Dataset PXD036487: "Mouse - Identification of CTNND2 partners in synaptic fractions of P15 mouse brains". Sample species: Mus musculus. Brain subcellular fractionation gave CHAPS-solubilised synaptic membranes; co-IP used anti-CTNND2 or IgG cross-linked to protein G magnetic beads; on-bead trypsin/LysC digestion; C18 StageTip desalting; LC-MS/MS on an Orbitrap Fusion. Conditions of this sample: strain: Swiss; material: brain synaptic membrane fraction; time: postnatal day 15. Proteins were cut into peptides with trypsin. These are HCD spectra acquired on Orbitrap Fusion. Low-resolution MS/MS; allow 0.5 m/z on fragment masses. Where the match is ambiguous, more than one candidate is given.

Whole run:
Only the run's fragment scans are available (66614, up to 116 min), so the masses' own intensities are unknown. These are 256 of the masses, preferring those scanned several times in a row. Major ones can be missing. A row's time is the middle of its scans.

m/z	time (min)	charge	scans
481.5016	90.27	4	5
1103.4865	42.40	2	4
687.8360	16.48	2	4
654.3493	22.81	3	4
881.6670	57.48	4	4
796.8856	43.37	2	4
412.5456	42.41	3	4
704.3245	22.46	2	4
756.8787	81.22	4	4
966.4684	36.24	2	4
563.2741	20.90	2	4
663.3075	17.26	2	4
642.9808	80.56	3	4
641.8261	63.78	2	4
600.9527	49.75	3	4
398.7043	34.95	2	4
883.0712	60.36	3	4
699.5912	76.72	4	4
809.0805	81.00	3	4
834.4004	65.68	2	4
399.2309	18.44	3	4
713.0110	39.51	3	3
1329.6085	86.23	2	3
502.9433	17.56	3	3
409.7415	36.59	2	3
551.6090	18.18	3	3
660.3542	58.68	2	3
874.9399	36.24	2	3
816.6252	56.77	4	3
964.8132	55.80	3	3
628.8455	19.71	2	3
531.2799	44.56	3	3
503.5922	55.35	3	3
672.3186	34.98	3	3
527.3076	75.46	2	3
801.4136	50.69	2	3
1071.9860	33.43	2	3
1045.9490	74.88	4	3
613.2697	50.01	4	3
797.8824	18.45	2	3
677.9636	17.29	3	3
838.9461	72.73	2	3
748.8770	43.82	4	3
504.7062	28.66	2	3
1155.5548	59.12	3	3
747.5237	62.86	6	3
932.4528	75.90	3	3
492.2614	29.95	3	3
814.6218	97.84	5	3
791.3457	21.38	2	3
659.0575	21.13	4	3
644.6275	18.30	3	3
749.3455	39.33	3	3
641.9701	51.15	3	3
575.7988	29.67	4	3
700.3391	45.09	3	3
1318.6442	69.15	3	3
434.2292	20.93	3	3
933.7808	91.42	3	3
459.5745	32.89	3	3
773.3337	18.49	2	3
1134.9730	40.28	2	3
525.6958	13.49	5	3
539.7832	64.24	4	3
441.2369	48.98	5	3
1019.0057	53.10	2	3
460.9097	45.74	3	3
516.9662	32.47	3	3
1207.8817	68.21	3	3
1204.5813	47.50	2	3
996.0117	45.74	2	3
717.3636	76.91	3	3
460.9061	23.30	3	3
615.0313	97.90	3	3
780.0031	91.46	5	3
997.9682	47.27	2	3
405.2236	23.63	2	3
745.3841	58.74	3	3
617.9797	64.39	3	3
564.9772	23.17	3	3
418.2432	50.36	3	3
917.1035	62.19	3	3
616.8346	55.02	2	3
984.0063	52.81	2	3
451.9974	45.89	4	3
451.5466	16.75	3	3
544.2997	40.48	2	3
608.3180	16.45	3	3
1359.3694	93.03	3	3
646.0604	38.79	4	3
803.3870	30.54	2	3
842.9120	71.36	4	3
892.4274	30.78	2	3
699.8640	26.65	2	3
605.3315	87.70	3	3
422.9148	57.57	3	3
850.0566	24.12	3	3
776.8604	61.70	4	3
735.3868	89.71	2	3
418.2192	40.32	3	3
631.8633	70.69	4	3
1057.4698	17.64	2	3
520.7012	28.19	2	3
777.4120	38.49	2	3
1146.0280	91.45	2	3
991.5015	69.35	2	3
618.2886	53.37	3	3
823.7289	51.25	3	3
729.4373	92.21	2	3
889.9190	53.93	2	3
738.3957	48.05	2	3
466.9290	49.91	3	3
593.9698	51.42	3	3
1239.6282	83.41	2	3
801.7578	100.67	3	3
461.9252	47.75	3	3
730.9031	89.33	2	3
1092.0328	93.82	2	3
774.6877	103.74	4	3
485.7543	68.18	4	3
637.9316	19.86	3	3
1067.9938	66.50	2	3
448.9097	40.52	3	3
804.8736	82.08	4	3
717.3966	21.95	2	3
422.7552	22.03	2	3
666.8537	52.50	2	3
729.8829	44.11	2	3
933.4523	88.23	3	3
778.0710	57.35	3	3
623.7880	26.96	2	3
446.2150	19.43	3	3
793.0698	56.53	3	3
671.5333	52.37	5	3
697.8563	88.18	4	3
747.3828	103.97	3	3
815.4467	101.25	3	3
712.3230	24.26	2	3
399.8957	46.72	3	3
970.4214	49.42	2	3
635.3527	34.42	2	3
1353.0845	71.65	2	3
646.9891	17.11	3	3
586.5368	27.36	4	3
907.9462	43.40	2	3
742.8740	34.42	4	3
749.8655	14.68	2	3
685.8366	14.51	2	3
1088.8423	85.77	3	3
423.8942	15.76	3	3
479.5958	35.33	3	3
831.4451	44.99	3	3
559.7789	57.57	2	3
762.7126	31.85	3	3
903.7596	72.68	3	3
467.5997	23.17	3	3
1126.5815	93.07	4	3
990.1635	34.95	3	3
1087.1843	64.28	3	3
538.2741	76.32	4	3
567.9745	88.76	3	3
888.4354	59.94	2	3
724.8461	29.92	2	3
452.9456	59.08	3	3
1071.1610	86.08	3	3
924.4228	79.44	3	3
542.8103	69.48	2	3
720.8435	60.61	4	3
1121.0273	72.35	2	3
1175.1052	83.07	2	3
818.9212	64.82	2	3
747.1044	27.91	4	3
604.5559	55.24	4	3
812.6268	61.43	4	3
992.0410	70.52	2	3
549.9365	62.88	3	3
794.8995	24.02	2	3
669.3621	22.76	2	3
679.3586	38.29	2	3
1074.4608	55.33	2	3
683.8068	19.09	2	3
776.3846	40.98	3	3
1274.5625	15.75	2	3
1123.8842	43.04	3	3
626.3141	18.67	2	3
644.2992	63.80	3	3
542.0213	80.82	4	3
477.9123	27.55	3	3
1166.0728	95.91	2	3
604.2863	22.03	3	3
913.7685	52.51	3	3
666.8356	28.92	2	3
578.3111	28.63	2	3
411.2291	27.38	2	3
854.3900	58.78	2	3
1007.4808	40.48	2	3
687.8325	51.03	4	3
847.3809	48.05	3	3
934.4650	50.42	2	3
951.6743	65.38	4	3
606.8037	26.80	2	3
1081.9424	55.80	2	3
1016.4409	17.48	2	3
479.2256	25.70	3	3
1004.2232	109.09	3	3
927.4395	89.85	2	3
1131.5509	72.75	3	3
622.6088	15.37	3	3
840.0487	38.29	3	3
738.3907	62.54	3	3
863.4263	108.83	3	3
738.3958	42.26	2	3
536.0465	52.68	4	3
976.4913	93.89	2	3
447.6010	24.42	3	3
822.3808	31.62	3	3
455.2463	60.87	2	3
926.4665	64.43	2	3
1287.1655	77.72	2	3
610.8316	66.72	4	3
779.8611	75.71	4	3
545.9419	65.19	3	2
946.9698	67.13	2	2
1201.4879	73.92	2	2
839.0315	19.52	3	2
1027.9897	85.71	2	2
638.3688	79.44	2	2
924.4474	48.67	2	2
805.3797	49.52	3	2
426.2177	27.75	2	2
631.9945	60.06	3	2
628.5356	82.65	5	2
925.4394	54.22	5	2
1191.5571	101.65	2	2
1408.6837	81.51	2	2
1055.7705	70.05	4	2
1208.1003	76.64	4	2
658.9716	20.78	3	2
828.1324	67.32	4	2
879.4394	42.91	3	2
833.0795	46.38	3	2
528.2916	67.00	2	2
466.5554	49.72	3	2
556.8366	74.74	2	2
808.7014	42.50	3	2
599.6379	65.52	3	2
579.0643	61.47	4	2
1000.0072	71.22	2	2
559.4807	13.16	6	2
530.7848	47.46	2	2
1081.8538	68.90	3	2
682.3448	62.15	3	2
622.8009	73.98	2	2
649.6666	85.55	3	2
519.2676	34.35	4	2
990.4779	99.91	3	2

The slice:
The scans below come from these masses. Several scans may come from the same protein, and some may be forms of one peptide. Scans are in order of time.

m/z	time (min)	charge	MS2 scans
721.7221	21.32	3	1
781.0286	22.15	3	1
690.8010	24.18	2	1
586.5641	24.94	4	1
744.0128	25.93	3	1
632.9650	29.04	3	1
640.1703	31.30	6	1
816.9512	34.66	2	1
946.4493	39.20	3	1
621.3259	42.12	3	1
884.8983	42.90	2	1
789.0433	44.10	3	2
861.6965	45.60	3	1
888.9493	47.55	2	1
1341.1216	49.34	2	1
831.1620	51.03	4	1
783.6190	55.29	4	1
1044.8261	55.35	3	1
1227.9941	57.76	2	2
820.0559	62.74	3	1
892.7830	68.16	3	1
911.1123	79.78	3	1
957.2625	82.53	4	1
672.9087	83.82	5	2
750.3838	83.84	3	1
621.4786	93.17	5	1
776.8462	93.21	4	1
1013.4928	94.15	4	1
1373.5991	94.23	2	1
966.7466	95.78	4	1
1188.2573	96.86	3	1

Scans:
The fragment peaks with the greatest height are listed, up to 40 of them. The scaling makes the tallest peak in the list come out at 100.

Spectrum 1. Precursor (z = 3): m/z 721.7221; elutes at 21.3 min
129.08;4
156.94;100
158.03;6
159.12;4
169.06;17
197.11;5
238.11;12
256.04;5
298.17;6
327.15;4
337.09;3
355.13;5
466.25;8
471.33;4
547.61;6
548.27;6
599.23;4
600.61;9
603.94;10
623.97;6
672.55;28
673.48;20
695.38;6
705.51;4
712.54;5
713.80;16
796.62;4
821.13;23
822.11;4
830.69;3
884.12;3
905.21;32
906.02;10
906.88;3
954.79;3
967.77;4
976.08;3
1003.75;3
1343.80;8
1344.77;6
First choice: ASPVPAPAEPPPQKTPTAAHAK
Conf.: highly likely, 90%
Peak annotations: y1-H2O (129.08), y3-H2O^2+ or b4-H2O^2+ (169.06), b3-H2O (238.11), b3 (256.04), a4 (327.15), y18^3+ (603.94), y12^2+ (623.97), y13^2+ (672.55), y7 (695.38), y16^2+ (821.13), y18^2+ or b19^2+ (905.21), y13 (1343.80), y13 isotope (1344.77)

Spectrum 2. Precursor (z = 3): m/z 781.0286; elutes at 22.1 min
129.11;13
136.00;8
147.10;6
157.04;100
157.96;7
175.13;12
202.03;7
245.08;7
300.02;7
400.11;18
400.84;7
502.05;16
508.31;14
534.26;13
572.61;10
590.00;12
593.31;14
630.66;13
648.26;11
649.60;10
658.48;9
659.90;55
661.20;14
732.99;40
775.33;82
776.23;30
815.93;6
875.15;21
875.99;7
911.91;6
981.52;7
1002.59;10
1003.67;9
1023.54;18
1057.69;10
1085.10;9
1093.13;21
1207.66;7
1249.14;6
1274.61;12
First choice: RASYDSVEDSSESENSPVARR
Conf.: almost certain, 99%
Peak annotations: a1 (129.11), immonium Y (136.00), y1-H2O (157.04), y1 (175.13), y3^2+ (202.03), y5^2+ (300.02), y9^2+ (508.31), y10^2+ (572.61), b5 (593.31), y12^2+ (659.90), precursor-H2O^3+ (775.33), y16^2+ (875.15), b17-H2O^2+ (911.91), b9 (1023.54), y19^2+ (1057.69), y20^2+ (1093.13)

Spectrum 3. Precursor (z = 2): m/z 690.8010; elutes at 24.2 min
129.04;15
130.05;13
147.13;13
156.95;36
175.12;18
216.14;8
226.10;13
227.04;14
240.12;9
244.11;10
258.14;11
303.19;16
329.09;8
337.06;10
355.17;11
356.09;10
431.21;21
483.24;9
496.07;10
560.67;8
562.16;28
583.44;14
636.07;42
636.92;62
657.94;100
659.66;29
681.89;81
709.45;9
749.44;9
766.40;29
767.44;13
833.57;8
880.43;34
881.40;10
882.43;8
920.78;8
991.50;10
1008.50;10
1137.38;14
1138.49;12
First choice: QDEQNGFMQQR
Conf.: almost certain, 99%
Peak annotations: y1 (175.12), a2 (216.14), b2-H2O (226.10), b2-NH3 (227.04), b2 (244.11), y2 (303.19), b3-H2O (355.17), y3 (431.21), b4-H2O (483.24), y4 (562.16), precursor-H2O^2+ (681.89), y5 (709.45), y6-NH3 (749.44), y6 (766.40), y6 isotope (767.44), y7 (880.43), y7 isotope (881.40), y8-NH3 (991.50), y8 (1008.50), y9 (1137.38), y9 isotope (1138.49)

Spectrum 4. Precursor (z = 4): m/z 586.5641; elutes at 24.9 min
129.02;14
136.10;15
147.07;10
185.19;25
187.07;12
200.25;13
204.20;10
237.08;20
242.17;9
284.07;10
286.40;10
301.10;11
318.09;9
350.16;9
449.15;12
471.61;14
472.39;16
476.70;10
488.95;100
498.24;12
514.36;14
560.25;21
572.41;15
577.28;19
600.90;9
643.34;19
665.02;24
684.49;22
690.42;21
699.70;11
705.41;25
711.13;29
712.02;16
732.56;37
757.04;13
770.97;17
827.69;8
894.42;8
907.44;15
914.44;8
First choice: LVHSRPLSQHQEQILQMNGK
Conf.: almost certain, 99%
Peak annotations: y1-H2O (129.02), y1 (147.07), a2 (185.19), y2-NH3 (187.07), y2 (204.20), y3-NH3 (301.10), y3 (318.09), b3 (350.16), y4 (449.15), y13^3+ or b13^3+ (514.36), y5-NH3 (560.25), y5 (577.28), y6 or b6 (690.42), y13^2+ or b13^2+ (770.97), b14^2+ or y14^2+ (827.69), y8-NH3 (914.44)

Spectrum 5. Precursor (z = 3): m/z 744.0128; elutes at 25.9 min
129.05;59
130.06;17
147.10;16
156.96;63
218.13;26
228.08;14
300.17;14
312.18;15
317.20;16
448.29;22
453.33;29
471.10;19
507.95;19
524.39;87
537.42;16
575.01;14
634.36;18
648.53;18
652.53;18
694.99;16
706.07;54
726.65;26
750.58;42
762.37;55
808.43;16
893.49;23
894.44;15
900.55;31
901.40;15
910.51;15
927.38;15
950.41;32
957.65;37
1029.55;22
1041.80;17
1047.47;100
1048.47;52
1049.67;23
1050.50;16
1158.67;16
First choice: MGQNGQDPVKQPGMGAADTEAK
Conf.: almost certain, 99%
Peak annotations: y1-H2O (129.05), y1 (147.10), y2 (218.13), b3-NH3 (300.17), b3 (317.20), y4 (448.29), b5-NH3 (471.10), y11^2+ (524.39), y6 (634.36), y13^2+ (652.53), y15^2+ (750.58), y8 (762.37), y9 (893.49), y9 isotope (894.44), y18^2+ (900.55), b9 (927.38), y10 (950.41), y19^2+ (957.65), y11 (1047.47), y11 isotope (1048.47)

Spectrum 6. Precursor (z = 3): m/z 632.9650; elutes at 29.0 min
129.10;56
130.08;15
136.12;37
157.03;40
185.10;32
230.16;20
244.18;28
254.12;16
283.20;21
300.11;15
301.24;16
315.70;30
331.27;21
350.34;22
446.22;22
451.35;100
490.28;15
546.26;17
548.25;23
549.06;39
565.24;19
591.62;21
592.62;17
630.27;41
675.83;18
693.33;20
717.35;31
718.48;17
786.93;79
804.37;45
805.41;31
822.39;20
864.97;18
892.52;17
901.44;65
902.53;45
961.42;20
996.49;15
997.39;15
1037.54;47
First choice: KDSFSQESSPSSPSDLAK
Conf.: almost certain, 99%
Peak annotations: y1-H2O (129.10), b2 (244.18), b5^2+ (283.20), y6^2+ (315.70), y3 (331.27), y4 (446.22), y9^2+ (451.35), b5-NH3 (548.25), b5 (565.24), y6 (630.27), b6 (693.33), y7 (717.35), y7 isotope (718.48), y8 (804.37), b7 (822.39), y9 (901.44), y9 isotope (902.53), b9 (996.49)

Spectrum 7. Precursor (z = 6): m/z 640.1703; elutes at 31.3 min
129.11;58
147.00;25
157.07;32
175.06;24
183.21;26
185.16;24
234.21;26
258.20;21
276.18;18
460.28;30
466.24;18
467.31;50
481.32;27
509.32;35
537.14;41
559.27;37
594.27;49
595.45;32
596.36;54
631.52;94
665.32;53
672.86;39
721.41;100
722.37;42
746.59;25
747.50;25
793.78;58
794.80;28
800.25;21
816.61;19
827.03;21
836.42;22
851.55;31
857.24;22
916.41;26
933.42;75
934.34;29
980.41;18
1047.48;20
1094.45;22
First choice: KPPAAEAPPLEEKKPIPDDQKLPPDAKPSASEGEEK picked at isotope +2
Conf.: about even, 60%
Peak annotations: y1-H2O (129.11), y1 (147.00), y2-H2O (258.20), y2 (276.18), y9^2+ (467.31), b6 (594.27), b7 (665.32), y13^2+ (672.86), y14^2+ (721.41), y8 (836.42), y9-NH3 (916.41), y9 (933.42), y9 isotope (934.34)

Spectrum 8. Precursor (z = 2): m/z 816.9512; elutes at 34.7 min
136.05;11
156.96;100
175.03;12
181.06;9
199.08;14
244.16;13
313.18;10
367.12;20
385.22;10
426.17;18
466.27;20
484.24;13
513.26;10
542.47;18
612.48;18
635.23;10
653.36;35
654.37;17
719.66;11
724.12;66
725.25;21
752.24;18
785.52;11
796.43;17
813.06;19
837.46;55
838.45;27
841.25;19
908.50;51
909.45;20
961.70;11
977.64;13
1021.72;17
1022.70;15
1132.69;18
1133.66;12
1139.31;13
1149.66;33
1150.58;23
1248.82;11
First choice: ADPTVQLAPSPPKSPK
Conf.: almost certain, 99%
Peak annotations: y2 (244.16), y3-H2O (313.18), b4-H2O (367.12), b4 (385.22), b5-H2O (466.27), b5 (484.24), y6 (653.36), y6 isotope (654.37), y14^2+ (724.12), b8 (796.43), y8 (837.46), y8 isotope (838.45), y9 (908.50), y9 isotope (909.45), y10 (1021.72), y11-NH3 (1132.69), y11-NH3 isotope (1133.66), y11 (1149.66), y11 isotope (1150.58), y12 (1248.82)

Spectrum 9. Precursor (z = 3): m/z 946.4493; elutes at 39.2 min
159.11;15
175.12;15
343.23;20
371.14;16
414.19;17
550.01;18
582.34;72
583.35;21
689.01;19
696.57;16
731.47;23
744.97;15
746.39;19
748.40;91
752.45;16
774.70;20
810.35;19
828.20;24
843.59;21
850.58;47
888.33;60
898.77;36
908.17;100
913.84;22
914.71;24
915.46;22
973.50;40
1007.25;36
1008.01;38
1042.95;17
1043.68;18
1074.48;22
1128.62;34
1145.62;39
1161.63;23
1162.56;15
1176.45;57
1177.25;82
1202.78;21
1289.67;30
First choice: RTLPNPPPEEASTGTQSTYSTMGTASR
Conf.: highly likely, 90%
Peak annotations: y1 (175.12), a3 (343.23), b3 (371.14), b5 (582.34), b5 isotope (583.35), y15^2+ or b15^2+ (774.70), y8 (810.35), y9 (973.50), y10 (1074.48), y22^2+ (1128.62), y11 (1161.63), y11 isotope (1162.56), b23^2+ or b11 (1202.78), y12 or b12 (1289.67)

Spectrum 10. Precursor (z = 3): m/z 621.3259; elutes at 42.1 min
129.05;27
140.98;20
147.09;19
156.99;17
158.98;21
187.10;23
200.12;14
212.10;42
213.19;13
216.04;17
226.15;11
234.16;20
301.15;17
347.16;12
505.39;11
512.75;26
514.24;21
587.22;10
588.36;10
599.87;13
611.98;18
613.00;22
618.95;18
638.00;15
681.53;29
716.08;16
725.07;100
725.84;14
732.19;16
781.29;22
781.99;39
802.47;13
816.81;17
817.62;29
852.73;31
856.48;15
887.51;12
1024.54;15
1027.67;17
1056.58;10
First choice: GTAALSSAFSLHEKDLSK
Conf.: almost certain, 99%
Peak annotations: y1-H2O (129.05), b2-H2O (140.98), y1 (147.09), b2 (158.98), b3-H2O (212.10), y2-H2O (216.04), y2 (234.16), b4 (301.15), y3 (347.16), b7 (588.36), y11^2+ (638.00), y12^2+ (681.53), y13-H2O^2+ (716.08), y13^2+ (725.07), y14^2+ (781.29), y15^2+ (816.81), y16^2+ (852.73), y7 (856.48), y9 (1056.58)

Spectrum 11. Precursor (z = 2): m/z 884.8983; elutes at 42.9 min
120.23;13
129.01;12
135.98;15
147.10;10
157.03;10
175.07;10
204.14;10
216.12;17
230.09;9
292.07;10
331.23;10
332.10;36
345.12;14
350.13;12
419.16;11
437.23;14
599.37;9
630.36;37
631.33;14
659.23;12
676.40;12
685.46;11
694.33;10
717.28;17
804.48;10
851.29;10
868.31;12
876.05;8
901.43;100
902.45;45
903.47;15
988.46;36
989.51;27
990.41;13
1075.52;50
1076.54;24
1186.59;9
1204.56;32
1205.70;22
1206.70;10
Compared with scan 6, the neutral mass is about 128.09 Da lighter. Shared peaks include that scan's y3, y6, y7, y8 and y9. Moved by the same mass: that scan's b5 to 437.23 (b4 here), b7 to 694.33 (b6 here), b9 to 868.31 (b8 here).
First choice: DSFSQESSPSSPSDLAK
Conf.: almost certain, 99%
Peak annotations: y1-H2O (129.01), y1 (147.10), a2 (175.07), y3 (331.23), b3-H2O (332.10), b3 (350.13), b4-H2O (419.16), b4 (437.23), y6 (630.36), y6 isotope (631.33), b6 (694.33), y7 (717.28), y8 (804.48), b8-NH3 (851.29), b8 (868.31), precursor-H2O^2+ (876.05), y9 (901.43), y9 isotope (902.45), y10 (988.46), y10 isotope (989.51), y11 (1075.52), y11 isotope (1076.54), y12-H2O (1186.59), y12 (1204.56), y12 isotope (1205.70)

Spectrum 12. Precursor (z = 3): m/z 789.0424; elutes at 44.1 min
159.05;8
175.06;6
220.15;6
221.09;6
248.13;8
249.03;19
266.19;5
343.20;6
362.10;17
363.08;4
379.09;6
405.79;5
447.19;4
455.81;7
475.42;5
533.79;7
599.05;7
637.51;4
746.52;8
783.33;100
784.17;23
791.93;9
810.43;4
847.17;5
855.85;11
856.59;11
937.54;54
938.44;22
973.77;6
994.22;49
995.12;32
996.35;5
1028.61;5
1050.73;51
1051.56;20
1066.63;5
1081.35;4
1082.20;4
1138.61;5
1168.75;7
First choice: QHLLYQQEEERQAQFMMR
Conf.: almost certain, 99%
Peak annotations: y1 (175.06), b2-H2O (248.13), b2-NH3 (249.03), b2 (266.19), b3-NH3 (362.10), b3-NH3 isotope (363.08), b3 (379.09), y9^2+ (599.05), y17^3+ (746.52), y6 or b6 (783.33), y12^2+ or b12^2+ (791.93), y13^2+ (855.85), y14^2+ (937.54), y15^2+ (994.22), y16^2+ (1050.73)

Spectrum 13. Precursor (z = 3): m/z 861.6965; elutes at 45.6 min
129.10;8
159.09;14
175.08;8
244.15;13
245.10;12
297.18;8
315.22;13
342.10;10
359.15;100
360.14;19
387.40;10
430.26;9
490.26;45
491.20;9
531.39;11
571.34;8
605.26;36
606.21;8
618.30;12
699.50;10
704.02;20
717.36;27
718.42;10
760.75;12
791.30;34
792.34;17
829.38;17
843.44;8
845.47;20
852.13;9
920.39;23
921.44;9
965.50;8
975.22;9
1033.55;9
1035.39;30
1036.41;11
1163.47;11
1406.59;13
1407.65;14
First choice: KSVDTSVQTDDEDQDEWDMPSR
Conf.: almost certain, 99%
Peak annotations: immonium W (159.09), y1 (175.08), y2-H2O (244.15), b3-H2O (297.18), b3 (315.22), y3-NH3 (342.10), y3 (359.15), y3 isotope (360.14), b4 (430.26), y4 (490.26), y4 isotope (491.20), b10^2+ or b5 (531.39), y5 (605.26), y5 isotope (606.21), b6 (618.30), b7 (717.36), b7 isotope (718.42), y6 (791.30), y6 isotope (792.34), b8 (845.47), y7 (920.39), y7 isotope (921.44), a10 (1033.55), y8 (1035.39), y8 isotope (1036.41), y9 (1163.47), y11 (1407.65)

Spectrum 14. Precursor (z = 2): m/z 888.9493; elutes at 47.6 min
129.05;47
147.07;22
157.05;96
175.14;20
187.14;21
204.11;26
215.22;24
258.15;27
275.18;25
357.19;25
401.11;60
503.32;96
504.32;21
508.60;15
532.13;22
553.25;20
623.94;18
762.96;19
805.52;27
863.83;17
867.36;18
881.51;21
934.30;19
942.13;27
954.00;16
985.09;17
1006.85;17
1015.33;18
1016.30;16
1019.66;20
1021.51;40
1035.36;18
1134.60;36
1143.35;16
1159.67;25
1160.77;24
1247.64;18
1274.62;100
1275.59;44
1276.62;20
First choice: IRLQEQIYDDPMQK
Conf.: highly likely, 90%
Peak annotations: y1-H2O (129.05), y1 (147.07), y2-NH3 (258.15), y2 (275.18), y4 (503.32), y4 isotope (504.32), b7 (881.51), b9 (1159.67), b10 (1274.62), b10 isotope (1275.59)

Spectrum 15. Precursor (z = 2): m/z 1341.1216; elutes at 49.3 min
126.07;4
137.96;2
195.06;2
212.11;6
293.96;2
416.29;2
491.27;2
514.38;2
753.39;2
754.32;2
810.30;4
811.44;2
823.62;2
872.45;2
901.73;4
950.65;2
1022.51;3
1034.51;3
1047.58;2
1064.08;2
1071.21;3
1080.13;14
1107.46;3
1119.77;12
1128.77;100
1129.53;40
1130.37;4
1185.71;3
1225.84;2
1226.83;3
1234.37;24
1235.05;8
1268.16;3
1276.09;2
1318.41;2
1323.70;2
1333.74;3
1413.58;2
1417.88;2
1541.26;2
First choice: TLPNPPPEEASTGTQSTYSTMGTASR
Conf.: about even, 60%
Peak annotations: y4-H2O (416.29), y5 (491.27), y8 (810.30), y8 isotope (811.44), y20-H2O^2+ (1022.51), y21^2+ (1080.13), y22-H2O^2+ (1119.77), y22^2+ (1128.77), y23^2+ (1185.71), b12 or y24^2+ (1234.37)

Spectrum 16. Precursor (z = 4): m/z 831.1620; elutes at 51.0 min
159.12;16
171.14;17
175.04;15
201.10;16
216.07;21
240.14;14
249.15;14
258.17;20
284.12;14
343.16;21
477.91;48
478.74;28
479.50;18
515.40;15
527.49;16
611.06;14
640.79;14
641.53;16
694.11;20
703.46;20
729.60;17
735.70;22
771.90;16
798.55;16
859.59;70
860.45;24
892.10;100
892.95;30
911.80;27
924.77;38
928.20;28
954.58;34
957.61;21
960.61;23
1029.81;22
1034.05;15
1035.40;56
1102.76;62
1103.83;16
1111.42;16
First choice: VASLACEGEQQPDTRPEDLPGATPQTLPKDR picked at isotope +2
Conf.: highly likely, 90%
Peak annotations: b2 (171.14), y1 (175.04), b3-H2O (240.14), b3 (258.17), y8^2+ (477.91), y4 (515.40), y12^2+ (640.79), y19^3+ or a8 (703.46), y20^3+ (735.70), y8 (954.58), y20^2+ (1102.76)

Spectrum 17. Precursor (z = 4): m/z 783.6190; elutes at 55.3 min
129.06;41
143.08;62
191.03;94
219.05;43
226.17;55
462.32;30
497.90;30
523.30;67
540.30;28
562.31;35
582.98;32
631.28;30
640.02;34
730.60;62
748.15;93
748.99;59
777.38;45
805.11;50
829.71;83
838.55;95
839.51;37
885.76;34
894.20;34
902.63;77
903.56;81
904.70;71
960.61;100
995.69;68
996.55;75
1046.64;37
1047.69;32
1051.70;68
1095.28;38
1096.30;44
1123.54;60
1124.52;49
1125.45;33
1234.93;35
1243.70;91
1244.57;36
First choice: SMSDPKPLSPTADESSRAPFQYSEGFTAK
Conf.: highly likely, 90%
Peak annotations: y1-H2O (129.06), a2 (191.03), b2 (219.05), y5 (523.30), y20^3+ (730.60), y15^2+ (838.55), b17^2+ (894.20), y8 (902.63), y17^2+ (960.61), y19^2+ (1046.64), b20^2+ (1051.70), y20^2+ (1095.28), y23^2+ (1243.70)

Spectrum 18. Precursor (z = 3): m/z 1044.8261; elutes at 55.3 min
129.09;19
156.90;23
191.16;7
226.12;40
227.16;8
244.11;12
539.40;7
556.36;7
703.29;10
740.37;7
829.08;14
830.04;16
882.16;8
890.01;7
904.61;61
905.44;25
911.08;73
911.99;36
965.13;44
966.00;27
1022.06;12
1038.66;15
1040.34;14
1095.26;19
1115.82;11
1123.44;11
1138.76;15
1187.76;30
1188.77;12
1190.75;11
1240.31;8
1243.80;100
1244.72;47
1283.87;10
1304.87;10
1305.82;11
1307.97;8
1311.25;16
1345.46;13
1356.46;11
First choice: SMSDPKPLSPTADESSRAPFQYSEGFTAK picked at isotope +1
Conf.: more likely than not, 80%
Peak annotations: y1-H2O (129.09), a2 (191.16), y25^3+ (904.61), precursor-H2O^3+ (1038.66), b10 (1040.34), y20^2+ (1095.26), b21^2+ (1115.82), b11-H2O (1123.44), y21^2+ (1138.76), y23^2+ (1243.80), b24^2+ (1304.87), y24^2+ (1307.97), y12 (1345.46), y25^2+ (1356.46)

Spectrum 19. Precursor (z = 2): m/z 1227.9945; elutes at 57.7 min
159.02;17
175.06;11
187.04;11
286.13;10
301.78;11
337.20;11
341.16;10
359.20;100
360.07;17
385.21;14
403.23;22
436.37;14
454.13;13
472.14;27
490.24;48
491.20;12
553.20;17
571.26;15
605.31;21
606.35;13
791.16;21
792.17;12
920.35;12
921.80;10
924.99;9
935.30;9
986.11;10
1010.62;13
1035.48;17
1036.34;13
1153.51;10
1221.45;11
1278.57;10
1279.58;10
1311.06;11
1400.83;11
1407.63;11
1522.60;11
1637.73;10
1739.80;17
Against scan 13, this peptide measures about 128.09 Da lighter. The peaks in common include scan 13's y1, y3, y5, y7, y8 and y11. Moved by the same mass: scan 13's b3 to 187.04 (b2 here).
First choice: SVDTSVQTDDEDQDEWDMPSR
Conf.: almost certain, 99%
Peak annotations: y1 (175.06), b2 (187.04), y3-H2O (341.16), y3 (359.20), y3 isotope (360.07), b4-H2O (385.21), b4 (403.23), b5-H2O or y4-H2O (472.14), y4 or b5 (490.24), b6-H2O (571.26), y5 (605.31), y7 (920.35), y15-H2O^2+ (924.99), y8 (1035.48), y8 isotope (1036.34), y10 (1278.57), y10 isotope (1279.58), y11 (1407.63), y12 (1522.60), y13 (1637.73)

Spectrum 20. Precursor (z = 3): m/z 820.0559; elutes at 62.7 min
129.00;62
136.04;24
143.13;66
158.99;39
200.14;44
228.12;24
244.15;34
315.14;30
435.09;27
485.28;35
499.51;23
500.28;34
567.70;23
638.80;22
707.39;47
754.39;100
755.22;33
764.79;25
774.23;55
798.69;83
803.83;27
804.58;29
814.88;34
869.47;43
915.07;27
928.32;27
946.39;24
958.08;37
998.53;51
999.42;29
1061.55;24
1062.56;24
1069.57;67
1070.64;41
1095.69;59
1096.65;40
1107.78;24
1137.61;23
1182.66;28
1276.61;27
First choice: GIGGMKPSMSDTNLAEAGHFFYK
Conf.: highly likely, 90%
Peak annotations: immonium Y (136.04), a2 (143.13), a3 (200.14), b3 (228.12), b13^2+ (638.80), y7 (869.47), b19^2+ (928.32), b10 (946.39), y17^2+ (958.08), y8 (998.53), y8 isotope (999.42), b11 (1061.55), y9 (1069.57), y9 isotope (1070.64), y10 (1182.66), b13 (1276.61)

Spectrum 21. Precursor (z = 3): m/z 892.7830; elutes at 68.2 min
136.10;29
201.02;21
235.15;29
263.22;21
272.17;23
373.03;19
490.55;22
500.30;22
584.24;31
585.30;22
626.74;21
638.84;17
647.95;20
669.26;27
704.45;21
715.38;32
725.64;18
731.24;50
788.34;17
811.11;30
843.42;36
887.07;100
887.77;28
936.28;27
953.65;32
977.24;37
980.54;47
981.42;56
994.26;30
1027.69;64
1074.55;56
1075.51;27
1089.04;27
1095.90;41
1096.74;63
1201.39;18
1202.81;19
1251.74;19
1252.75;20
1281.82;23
First choice: DLSGIHTTDAITSLSALHQSQPMPR
Conf.: highly likely, 90%
Peak annotations: a2 (201.02), y2 (272.17), b4 (373.03), y4 (500.30), b13-H2O^2+ (647.95), b14-H2O^2+ (704.45), y6 (715.38), y20^3+ (731.24), y7 (843.42), precursor-H2O^3+ (887.07), y18^2+ (977.24), y8 (980.54), b19^2+ (981.42), y19^2+ (1027.69), b21^2+ (1089.04), y20^2+ (1095.90), y11 or b24^2+ (1251.74)

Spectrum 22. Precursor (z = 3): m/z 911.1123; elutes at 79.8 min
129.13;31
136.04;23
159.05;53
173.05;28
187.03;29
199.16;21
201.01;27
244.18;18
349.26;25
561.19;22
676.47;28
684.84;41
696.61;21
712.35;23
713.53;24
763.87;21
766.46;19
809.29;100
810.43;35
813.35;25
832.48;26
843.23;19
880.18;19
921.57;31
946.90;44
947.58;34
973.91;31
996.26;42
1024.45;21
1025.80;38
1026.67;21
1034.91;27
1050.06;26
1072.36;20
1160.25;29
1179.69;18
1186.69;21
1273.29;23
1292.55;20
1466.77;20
First choice: SVPGALDKDLNSLEDTEDGVDLVSSR
Conf.: highly likely, 90%
Peak annotations: a2 (159.05), b2 (187.03), y2-H2O (244.18), y3 (349.26), y5 (561.19), y6 (676.47), y8 (832.48), y9 (947.58), b12-H2O (1179.69), y24^2+ (1273.29), y12 (1292.55)

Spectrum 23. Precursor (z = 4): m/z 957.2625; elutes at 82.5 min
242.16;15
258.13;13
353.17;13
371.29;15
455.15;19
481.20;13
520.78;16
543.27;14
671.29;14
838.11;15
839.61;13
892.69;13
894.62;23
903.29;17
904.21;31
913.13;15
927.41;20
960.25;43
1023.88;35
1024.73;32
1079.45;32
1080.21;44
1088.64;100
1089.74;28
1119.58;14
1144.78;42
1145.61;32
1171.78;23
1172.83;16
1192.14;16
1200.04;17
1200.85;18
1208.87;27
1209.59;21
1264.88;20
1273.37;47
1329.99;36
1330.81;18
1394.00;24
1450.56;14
First choice: QETLAQQQLQLEQIQQLQQQLHQQLEEQKLR
Conf.: highly likely, 90%
Peak annotations: b2 (258.13), b4-NH3 (455.15), b9^2+ (520.78), b5 (543.27), b6 (671.29), y13^2+ (839.61), b8 (927.41), y15^2+ (960.25), y16^2+ (1023.88), y18^2+ (1144.78), y9 (1171.78), y9 isotope (1172.83), y19^2+ (1208.87), y20^2+ (1273.37), y21^2+ (1329.99), y22^2+ (1394.00), y23^2+ (1450.56)

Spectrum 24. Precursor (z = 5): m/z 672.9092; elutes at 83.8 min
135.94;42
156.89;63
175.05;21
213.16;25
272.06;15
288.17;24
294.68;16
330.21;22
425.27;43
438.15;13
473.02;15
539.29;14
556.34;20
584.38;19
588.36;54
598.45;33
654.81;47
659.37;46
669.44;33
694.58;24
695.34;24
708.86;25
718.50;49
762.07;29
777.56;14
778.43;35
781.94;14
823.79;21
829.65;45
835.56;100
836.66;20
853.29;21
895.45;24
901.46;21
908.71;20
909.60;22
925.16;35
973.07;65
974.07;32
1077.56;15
First choice: TRGYDRDIAFIMDDFQHAMSDSEAYHLR
Conf.: almost certain, 99%
Peak annotations: immonium Y (135.94), y1 (175.05), y3^2+ (213.16), y2 (288.17), y4^2+ (294.68), y5^2+ (330.21), y3 (425.27), y7^2+ (438.15), y9^2+ (539.29), y4 (588.36), b10^2+ (598.45), b11^2+ (654.81), y5 (659.37), precursor-H2O^5+ (669.44), y12^2+ (708.86), b18^3+ (718.50), b19^3+ (762.07), b21^3+ (829.65), b14^2+ (835.56), b23^3+ (901.46), b24^3+ (925.16), b16^2+ (973.07), y9 (1077.56)

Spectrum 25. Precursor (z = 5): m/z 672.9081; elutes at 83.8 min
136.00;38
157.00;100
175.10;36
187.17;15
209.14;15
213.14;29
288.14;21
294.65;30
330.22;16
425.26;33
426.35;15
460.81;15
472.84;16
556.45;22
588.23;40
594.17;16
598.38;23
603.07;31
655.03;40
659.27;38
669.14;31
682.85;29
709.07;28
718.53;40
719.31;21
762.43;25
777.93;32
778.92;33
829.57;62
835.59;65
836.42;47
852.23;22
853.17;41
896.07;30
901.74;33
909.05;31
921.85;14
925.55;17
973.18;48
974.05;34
Same precursor as scan 24 and at about the same time. The peaks in common include scan 24's y2, y3, y3^2+, y4, y4^2+, y5, y5^2+ and y12^2+.
First choice: TRGYDRDIAFIMDDFQHAMSDSEAYHLR
Conf.: almost certain, 99%
Peak annotations: immonium Y (136.00), y1-H2O (157.00), y1 (175.10), y3^2+ (213.14), y2 (288.14), y4^2+ (294.65), y5^2+ (330.22), y3 (425.26), y4 (588.23), b10^2+ (598.38), y15^3+ (603.07), b11^2+ (655.03), y5 (659.27), y12^2+ (709.07), b18^3+ (718.53), b13^2+ (777.93), b21^3+ (829.57), b14^2+ (835.59), b23^3+ (901.74), b15^2+ (909.05), b16^2+ (973.18)

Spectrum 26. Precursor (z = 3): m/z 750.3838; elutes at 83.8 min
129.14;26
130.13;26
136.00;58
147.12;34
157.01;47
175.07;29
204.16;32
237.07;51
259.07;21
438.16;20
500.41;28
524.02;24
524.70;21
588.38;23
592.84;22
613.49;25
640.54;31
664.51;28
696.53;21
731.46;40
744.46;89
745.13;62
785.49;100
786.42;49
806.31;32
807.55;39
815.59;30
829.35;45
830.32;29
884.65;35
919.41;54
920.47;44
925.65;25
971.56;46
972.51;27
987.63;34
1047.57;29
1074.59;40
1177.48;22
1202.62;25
First choice: TYFAHDALQQCSVGDIVLLR
Conf.: almost certain, 99%
Peak annotations: immonium Y (136.00), y1-H2O (157.01), y1 (175.07), a2 (237.07), y4 (500.41), b9^2+ (524.70), b10^2+ (588.38), y11-H2O^2+ (592.84), y5 (613.49), precursor-H2O^3+ (744.46), y7 (785.49), y7 isotope (786.42), b7 (806.31), y15^2+ (815.59), y8 (884.65), b8 (919.41), y9 (971.56), y9 isotope (972.51), b9 (1047.57), y10 or y19^2+ (1074.59), y11 (1202.62)

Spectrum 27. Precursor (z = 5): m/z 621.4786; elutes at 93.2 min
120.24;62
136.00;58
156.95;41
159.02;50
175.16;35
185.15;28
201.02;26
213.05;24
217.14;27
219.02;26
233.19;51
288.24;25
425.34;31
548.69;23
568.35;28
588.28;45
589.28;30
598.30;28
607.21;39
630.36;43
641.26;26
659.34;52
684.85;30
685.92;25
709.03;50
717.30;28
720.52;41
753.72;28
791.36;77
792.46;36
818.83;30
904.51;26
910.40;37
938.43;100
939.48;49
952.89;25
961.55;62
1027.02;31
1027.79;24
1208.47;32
Against scan 25, the neutral mass is about 257.15 Da lighter. Recurring here: that scan's y1, y2, y3, y3^2+, y4, y5 and y12^2+.
First choice: GYDRDIAFIMDDFQHAMSDSEAYHLR
Conf.: almost certain, 99%
Peak annotations: immonium F (120.24), immonium Y (136.00), y1 (175.16), y3^2+ (213.05), y2 (288.24), y3 (425.34), y4 (588.28), b5 (607.21), y5-H2O or y16^3+ (641.26), y5 (659.34), y12^2+ (709.03), b7 (791.36), b7 isotope (792.46), b8 (938.43), b8 isotope (939.48), y16-NH3^2+ or y16-H2O^2+ (952.89), y16^2+ (961.55), y17^2+ (1027.02), y10 (1208.47)

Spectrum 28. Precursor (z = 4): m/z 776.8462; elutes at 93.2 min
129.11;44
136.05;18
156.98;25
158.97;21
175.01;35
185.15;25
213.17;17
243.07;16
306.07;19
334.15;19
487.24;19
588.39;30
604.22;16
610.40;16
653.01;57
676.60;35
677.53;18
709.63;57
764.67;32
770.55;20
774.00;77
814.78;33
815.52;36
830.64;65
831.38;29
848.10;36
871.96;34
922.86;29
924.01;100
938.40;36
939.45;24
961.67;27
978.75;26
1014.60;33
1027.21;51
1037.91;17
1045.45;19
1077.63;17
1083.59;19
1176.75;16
First choice: GYDRDIAFIMDDFQHAMSDSEAYHLR picked at isotope +1
Conf.: highly likely, 85%
Peak annotations: immonium Y (136.05), y1-H2O (156.98), y1 (175.01), y3^2+ (213.17), y4 (588.39), b17^3+ (676.60), b8 (938.40), b8 isotope (939.45), y16^2+ (961.67), y17^2+ (1027.21), y9 (1077.63), y18^2+ (1083.59)

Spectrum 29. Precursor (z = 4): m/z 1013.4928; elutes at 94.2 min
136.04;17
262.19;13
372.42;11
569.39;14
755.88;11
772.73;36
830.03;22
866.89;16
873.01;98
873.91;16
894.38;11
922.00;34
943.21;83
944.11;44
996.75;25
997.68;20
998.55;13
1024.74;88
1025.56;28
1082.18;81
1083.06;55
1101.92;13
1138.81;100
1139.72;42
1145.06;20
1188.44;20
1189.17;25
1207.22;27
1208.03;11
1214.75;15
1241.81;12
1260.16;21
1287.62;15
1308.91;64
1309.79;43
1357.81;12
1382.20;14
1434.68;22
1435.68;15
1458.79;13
First choice: FKDSEEISSTYFPGSVIDYPEDIGVSLDRTITPESR picked at isotope +1
Conf.: highly likely, 90%
Peak annotations: immonium Y (136.04), y2 (262.19), y14^2+ (772.73), y15^2+ (830.03), y24^3+ (873.01), y16^2+ (894.38), y25^3+ (922.00), y17^2+ (943.21), y18^2+ (1024.74), y19^2+ (1082.18), y20^2+ (1138.81), y21^2+ or b32^3+ (1188.44), y33-H2O^3+ or b33-H2O^3+ (1214.75), y23^2+ (1260.16), b11 (1287.62), y24^2+ (1308.91), y25^2+ (1382.20), b12 (1434.68), b12 isotope (1435.68)

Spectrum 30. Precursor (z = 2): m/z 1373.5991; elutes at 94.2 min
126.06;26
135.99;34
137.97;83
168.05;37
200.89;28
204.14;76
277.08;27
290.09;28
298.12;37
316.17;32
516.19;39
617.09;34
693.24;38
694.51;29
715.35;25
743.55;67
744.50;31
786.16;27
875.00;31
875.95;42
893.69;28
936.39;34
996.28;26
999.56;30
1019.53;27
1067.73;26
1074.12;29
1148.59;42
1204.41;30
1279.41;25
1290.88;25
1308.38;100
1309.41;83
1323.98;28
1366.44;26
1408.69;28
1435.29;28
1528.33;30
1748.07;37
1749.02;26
First choice: TTLYFDEEPELEMESLTDSPEDR
Conf.: highly likely, 90%
Peak annotations: immonium Y (135.99), y2 (290.09), b3-H2O (298.12), b3 (316.17), y4 (516.19), b8 (999.56), y9 (1019.53), y10 (1148.59), y11 (1279.41), y12 (1408.69), y15 (1748.07), y15 isotope (1749.02)

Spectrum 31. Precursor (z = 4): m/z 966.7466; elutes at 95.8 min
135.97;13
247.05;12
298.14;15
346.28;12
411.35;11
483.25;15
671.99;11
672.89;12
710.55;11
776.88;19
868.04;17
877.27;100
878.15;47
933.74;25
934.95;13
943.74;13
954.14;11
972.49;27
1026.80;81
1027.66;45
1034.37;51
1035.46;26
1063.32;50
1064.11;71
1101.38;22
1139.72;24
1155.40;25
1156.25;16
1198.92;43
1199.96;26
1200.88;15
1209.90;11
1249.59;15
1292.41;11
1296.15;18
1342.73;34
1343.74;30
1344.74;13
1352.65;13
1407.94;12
First choice: SPQGLSDTGYSSDGISGSLGEIPSLIPSDEKDLLKGLK picked at isotope +3
Conf.: about even, 60%
Peak annotations: immonium Y (135.97), b5 (483.25), y12^2+ (671.99), b16^2+ (776.88), y16^2+ (877.27), y17^2+ or b20^2+ (933.74), y19^2+ (1026.80), y22^2+ (1155.40), y23^2+ (1198.92), y12 (1342.73), y12 isotope (1343.74), b14 (1352.65)

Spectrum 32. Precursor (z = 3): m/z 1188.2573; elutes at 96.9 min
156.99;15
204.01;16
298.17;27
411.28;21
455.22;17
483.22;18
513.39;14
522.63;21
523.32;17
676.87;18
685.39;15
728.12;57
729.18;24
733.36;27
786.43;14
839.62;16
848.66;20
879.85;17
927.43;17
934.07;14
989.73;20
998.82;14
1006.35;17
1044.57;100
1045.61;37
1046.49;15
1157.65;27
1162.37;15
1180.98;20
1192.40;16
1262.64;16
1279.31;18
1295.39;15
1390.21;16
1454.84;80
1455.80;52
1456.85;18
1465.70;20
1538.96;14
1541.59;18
First choice: SPQGLSDTGYSSDGISGSLGEIPSLIPSDEKDLLK
Conf.: highly likely, 90%
Peak annotations: b5 (483.22), b14^2+ (676.87), b7 (685.39), y13^2+ (728.12), b15^2+ (733.36), b8 (786.43), y17^2+ or b20^2+ (934.07), b21-H2O^2+ (989.73), y29^3+ or b21^2+ (998.82), y19^2+ or b10 (1006.35), y9 (1044.57), y9 isotope (1045.61), y10 (1157.65), y23^2+ (1192.40), y25^2+ (1279.31), y13 (1454.84), y13 isotope (1455.80), b15 (1465.70)

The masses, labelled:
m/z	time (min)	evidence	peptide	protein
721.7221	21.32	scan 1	ASPVPAPAEPPPQKTPTAAHAK	Pclo
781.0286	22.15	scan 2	RASYDSVEDSSESENSPVARR	Pclo
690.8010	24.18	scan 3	QDEQNGFMQQR	Pclo
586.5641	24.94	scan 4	LVHSRPLSQHQEQILQMNGK	Pclo
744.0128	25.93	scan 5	MGQNGQDPVKQPGMGAADTEAK	Pclo
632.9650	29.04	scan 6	KDSFSQESSPSSPSDLAK	Pclo
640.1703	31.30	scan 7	KPPAAEAPPLEEKKPIPDDQKLPPDAKPSASEGEEK picked at isotope +2 (uncertain)	Pclo, if the peptide is right
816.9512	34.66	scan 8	ADPTVQLAPSPPKSPK	Pclo
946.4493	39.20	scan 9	RTLPNPPPEEASTGTQSTYSTMGTASR	Pclo
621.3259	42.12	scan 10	GTAALSSAFSLHEKDLSK	Pclo
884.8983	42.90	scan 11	DSFSQESSPSSPSDLAK	Pclo
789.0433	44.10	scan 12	QHLLYQQEEERQAQFMMR	Pclo
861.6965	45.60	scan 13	KSVDTSVQTDDEDQDEWDMPSR	Pclo
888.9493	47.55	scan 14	IRLQEQIYDDPMQK	Pclo
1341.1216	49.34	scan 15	TLPNPPPEEASTGTQSTYSTMGTASR (uncertain)	Pclo, if the peptide is right
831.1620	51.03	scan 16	VASLACEGEQQPDTRPEDLPGATPQTLPKDR picked at isotope +2	Pclo
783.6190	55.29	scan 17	SMSDPKPLSPTADESSRAPFQYSEGFTAK	Pclo
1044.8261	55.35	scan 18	SMSDPKPLSPTADESSRAPFQYSEGFTAK picked at isotope +1 (uncertain)	Pclo, if the peptide is right
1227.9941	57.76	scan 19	SVDTSVQTDDEDQDEWDMPSR	Pclo
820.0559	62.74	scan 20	GIGGMKPSMSDTNLAEAGHFFYK	Pclo
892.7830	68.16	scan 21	DLSGIHTTDAITSLSALHQSQPMPR	Pclo
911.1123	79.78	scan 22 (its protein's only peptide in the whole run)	SVPGALDKDLNSLEDTEDGVDLVSSR	Sytl5 (rests on one peptide)
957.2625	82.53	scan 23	QETLAQQQLQLEQIQQLQQQLHQQLEEQKLR	Pclo
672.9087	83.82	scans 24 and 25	TRGYDRDIAFIMDDFQHAMSDSEAYHLR	Pclo
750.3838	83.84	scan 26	TYFAHDALQQCSVGDIVLLR	Mrps17
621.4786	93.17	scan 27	GYDRDIAFIMDDFQHAMSDSEAYHLR	Pclo
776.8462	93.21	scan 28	GYDRDIAFIMDDFQHAMSDSEAYHLR picked at isotope +1	Pclo
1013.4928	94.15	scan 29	FKDSEEISSTYFPGSVIDYPEDIGVSLDRTITPESR picked at isotope +1	Pclo
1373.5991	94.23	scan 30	TTLYFDEEPELEMESLTDSPEDR	Pclo
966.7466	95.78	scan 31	SPQGLSDTGYSSDGISGSLGEIPSLIPSDEKDLLKGLK picked at isotope +3 (uncertain)	Pclo, if the peptide is right
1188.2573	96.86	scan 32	SPQGLSDTGYSSDGISGSLGEIPSLIPSDEKDLLK	Pclo

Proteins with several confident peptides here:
- Scans 1, 2, 3, 4, 5, 6, 8, 9, 10, 11, 12, 13, 14, 16, 17, 19, 20, 21, 23, 24, 25, 27, 28, 29, 30 and 32: 24 peptides of Protein piccolo (Pclo, Q9QYX7). These scans cover residues 1072-1093, 1217-1247, 1292-1326, 1330-1347, 1442-1462, 1624-1646, 1912-1922, 1928-1941, 2155-2190, 2915-2937, 3046-3070, 3194-3242, 3395-3416, 3536-3551, 3608-3636, 3650-3676, 3986-4003, 4339-4366, 4395-4414 and 4909-4930 of its 5068 residues. Scans 7, 15, 18 and 31 may belong here too.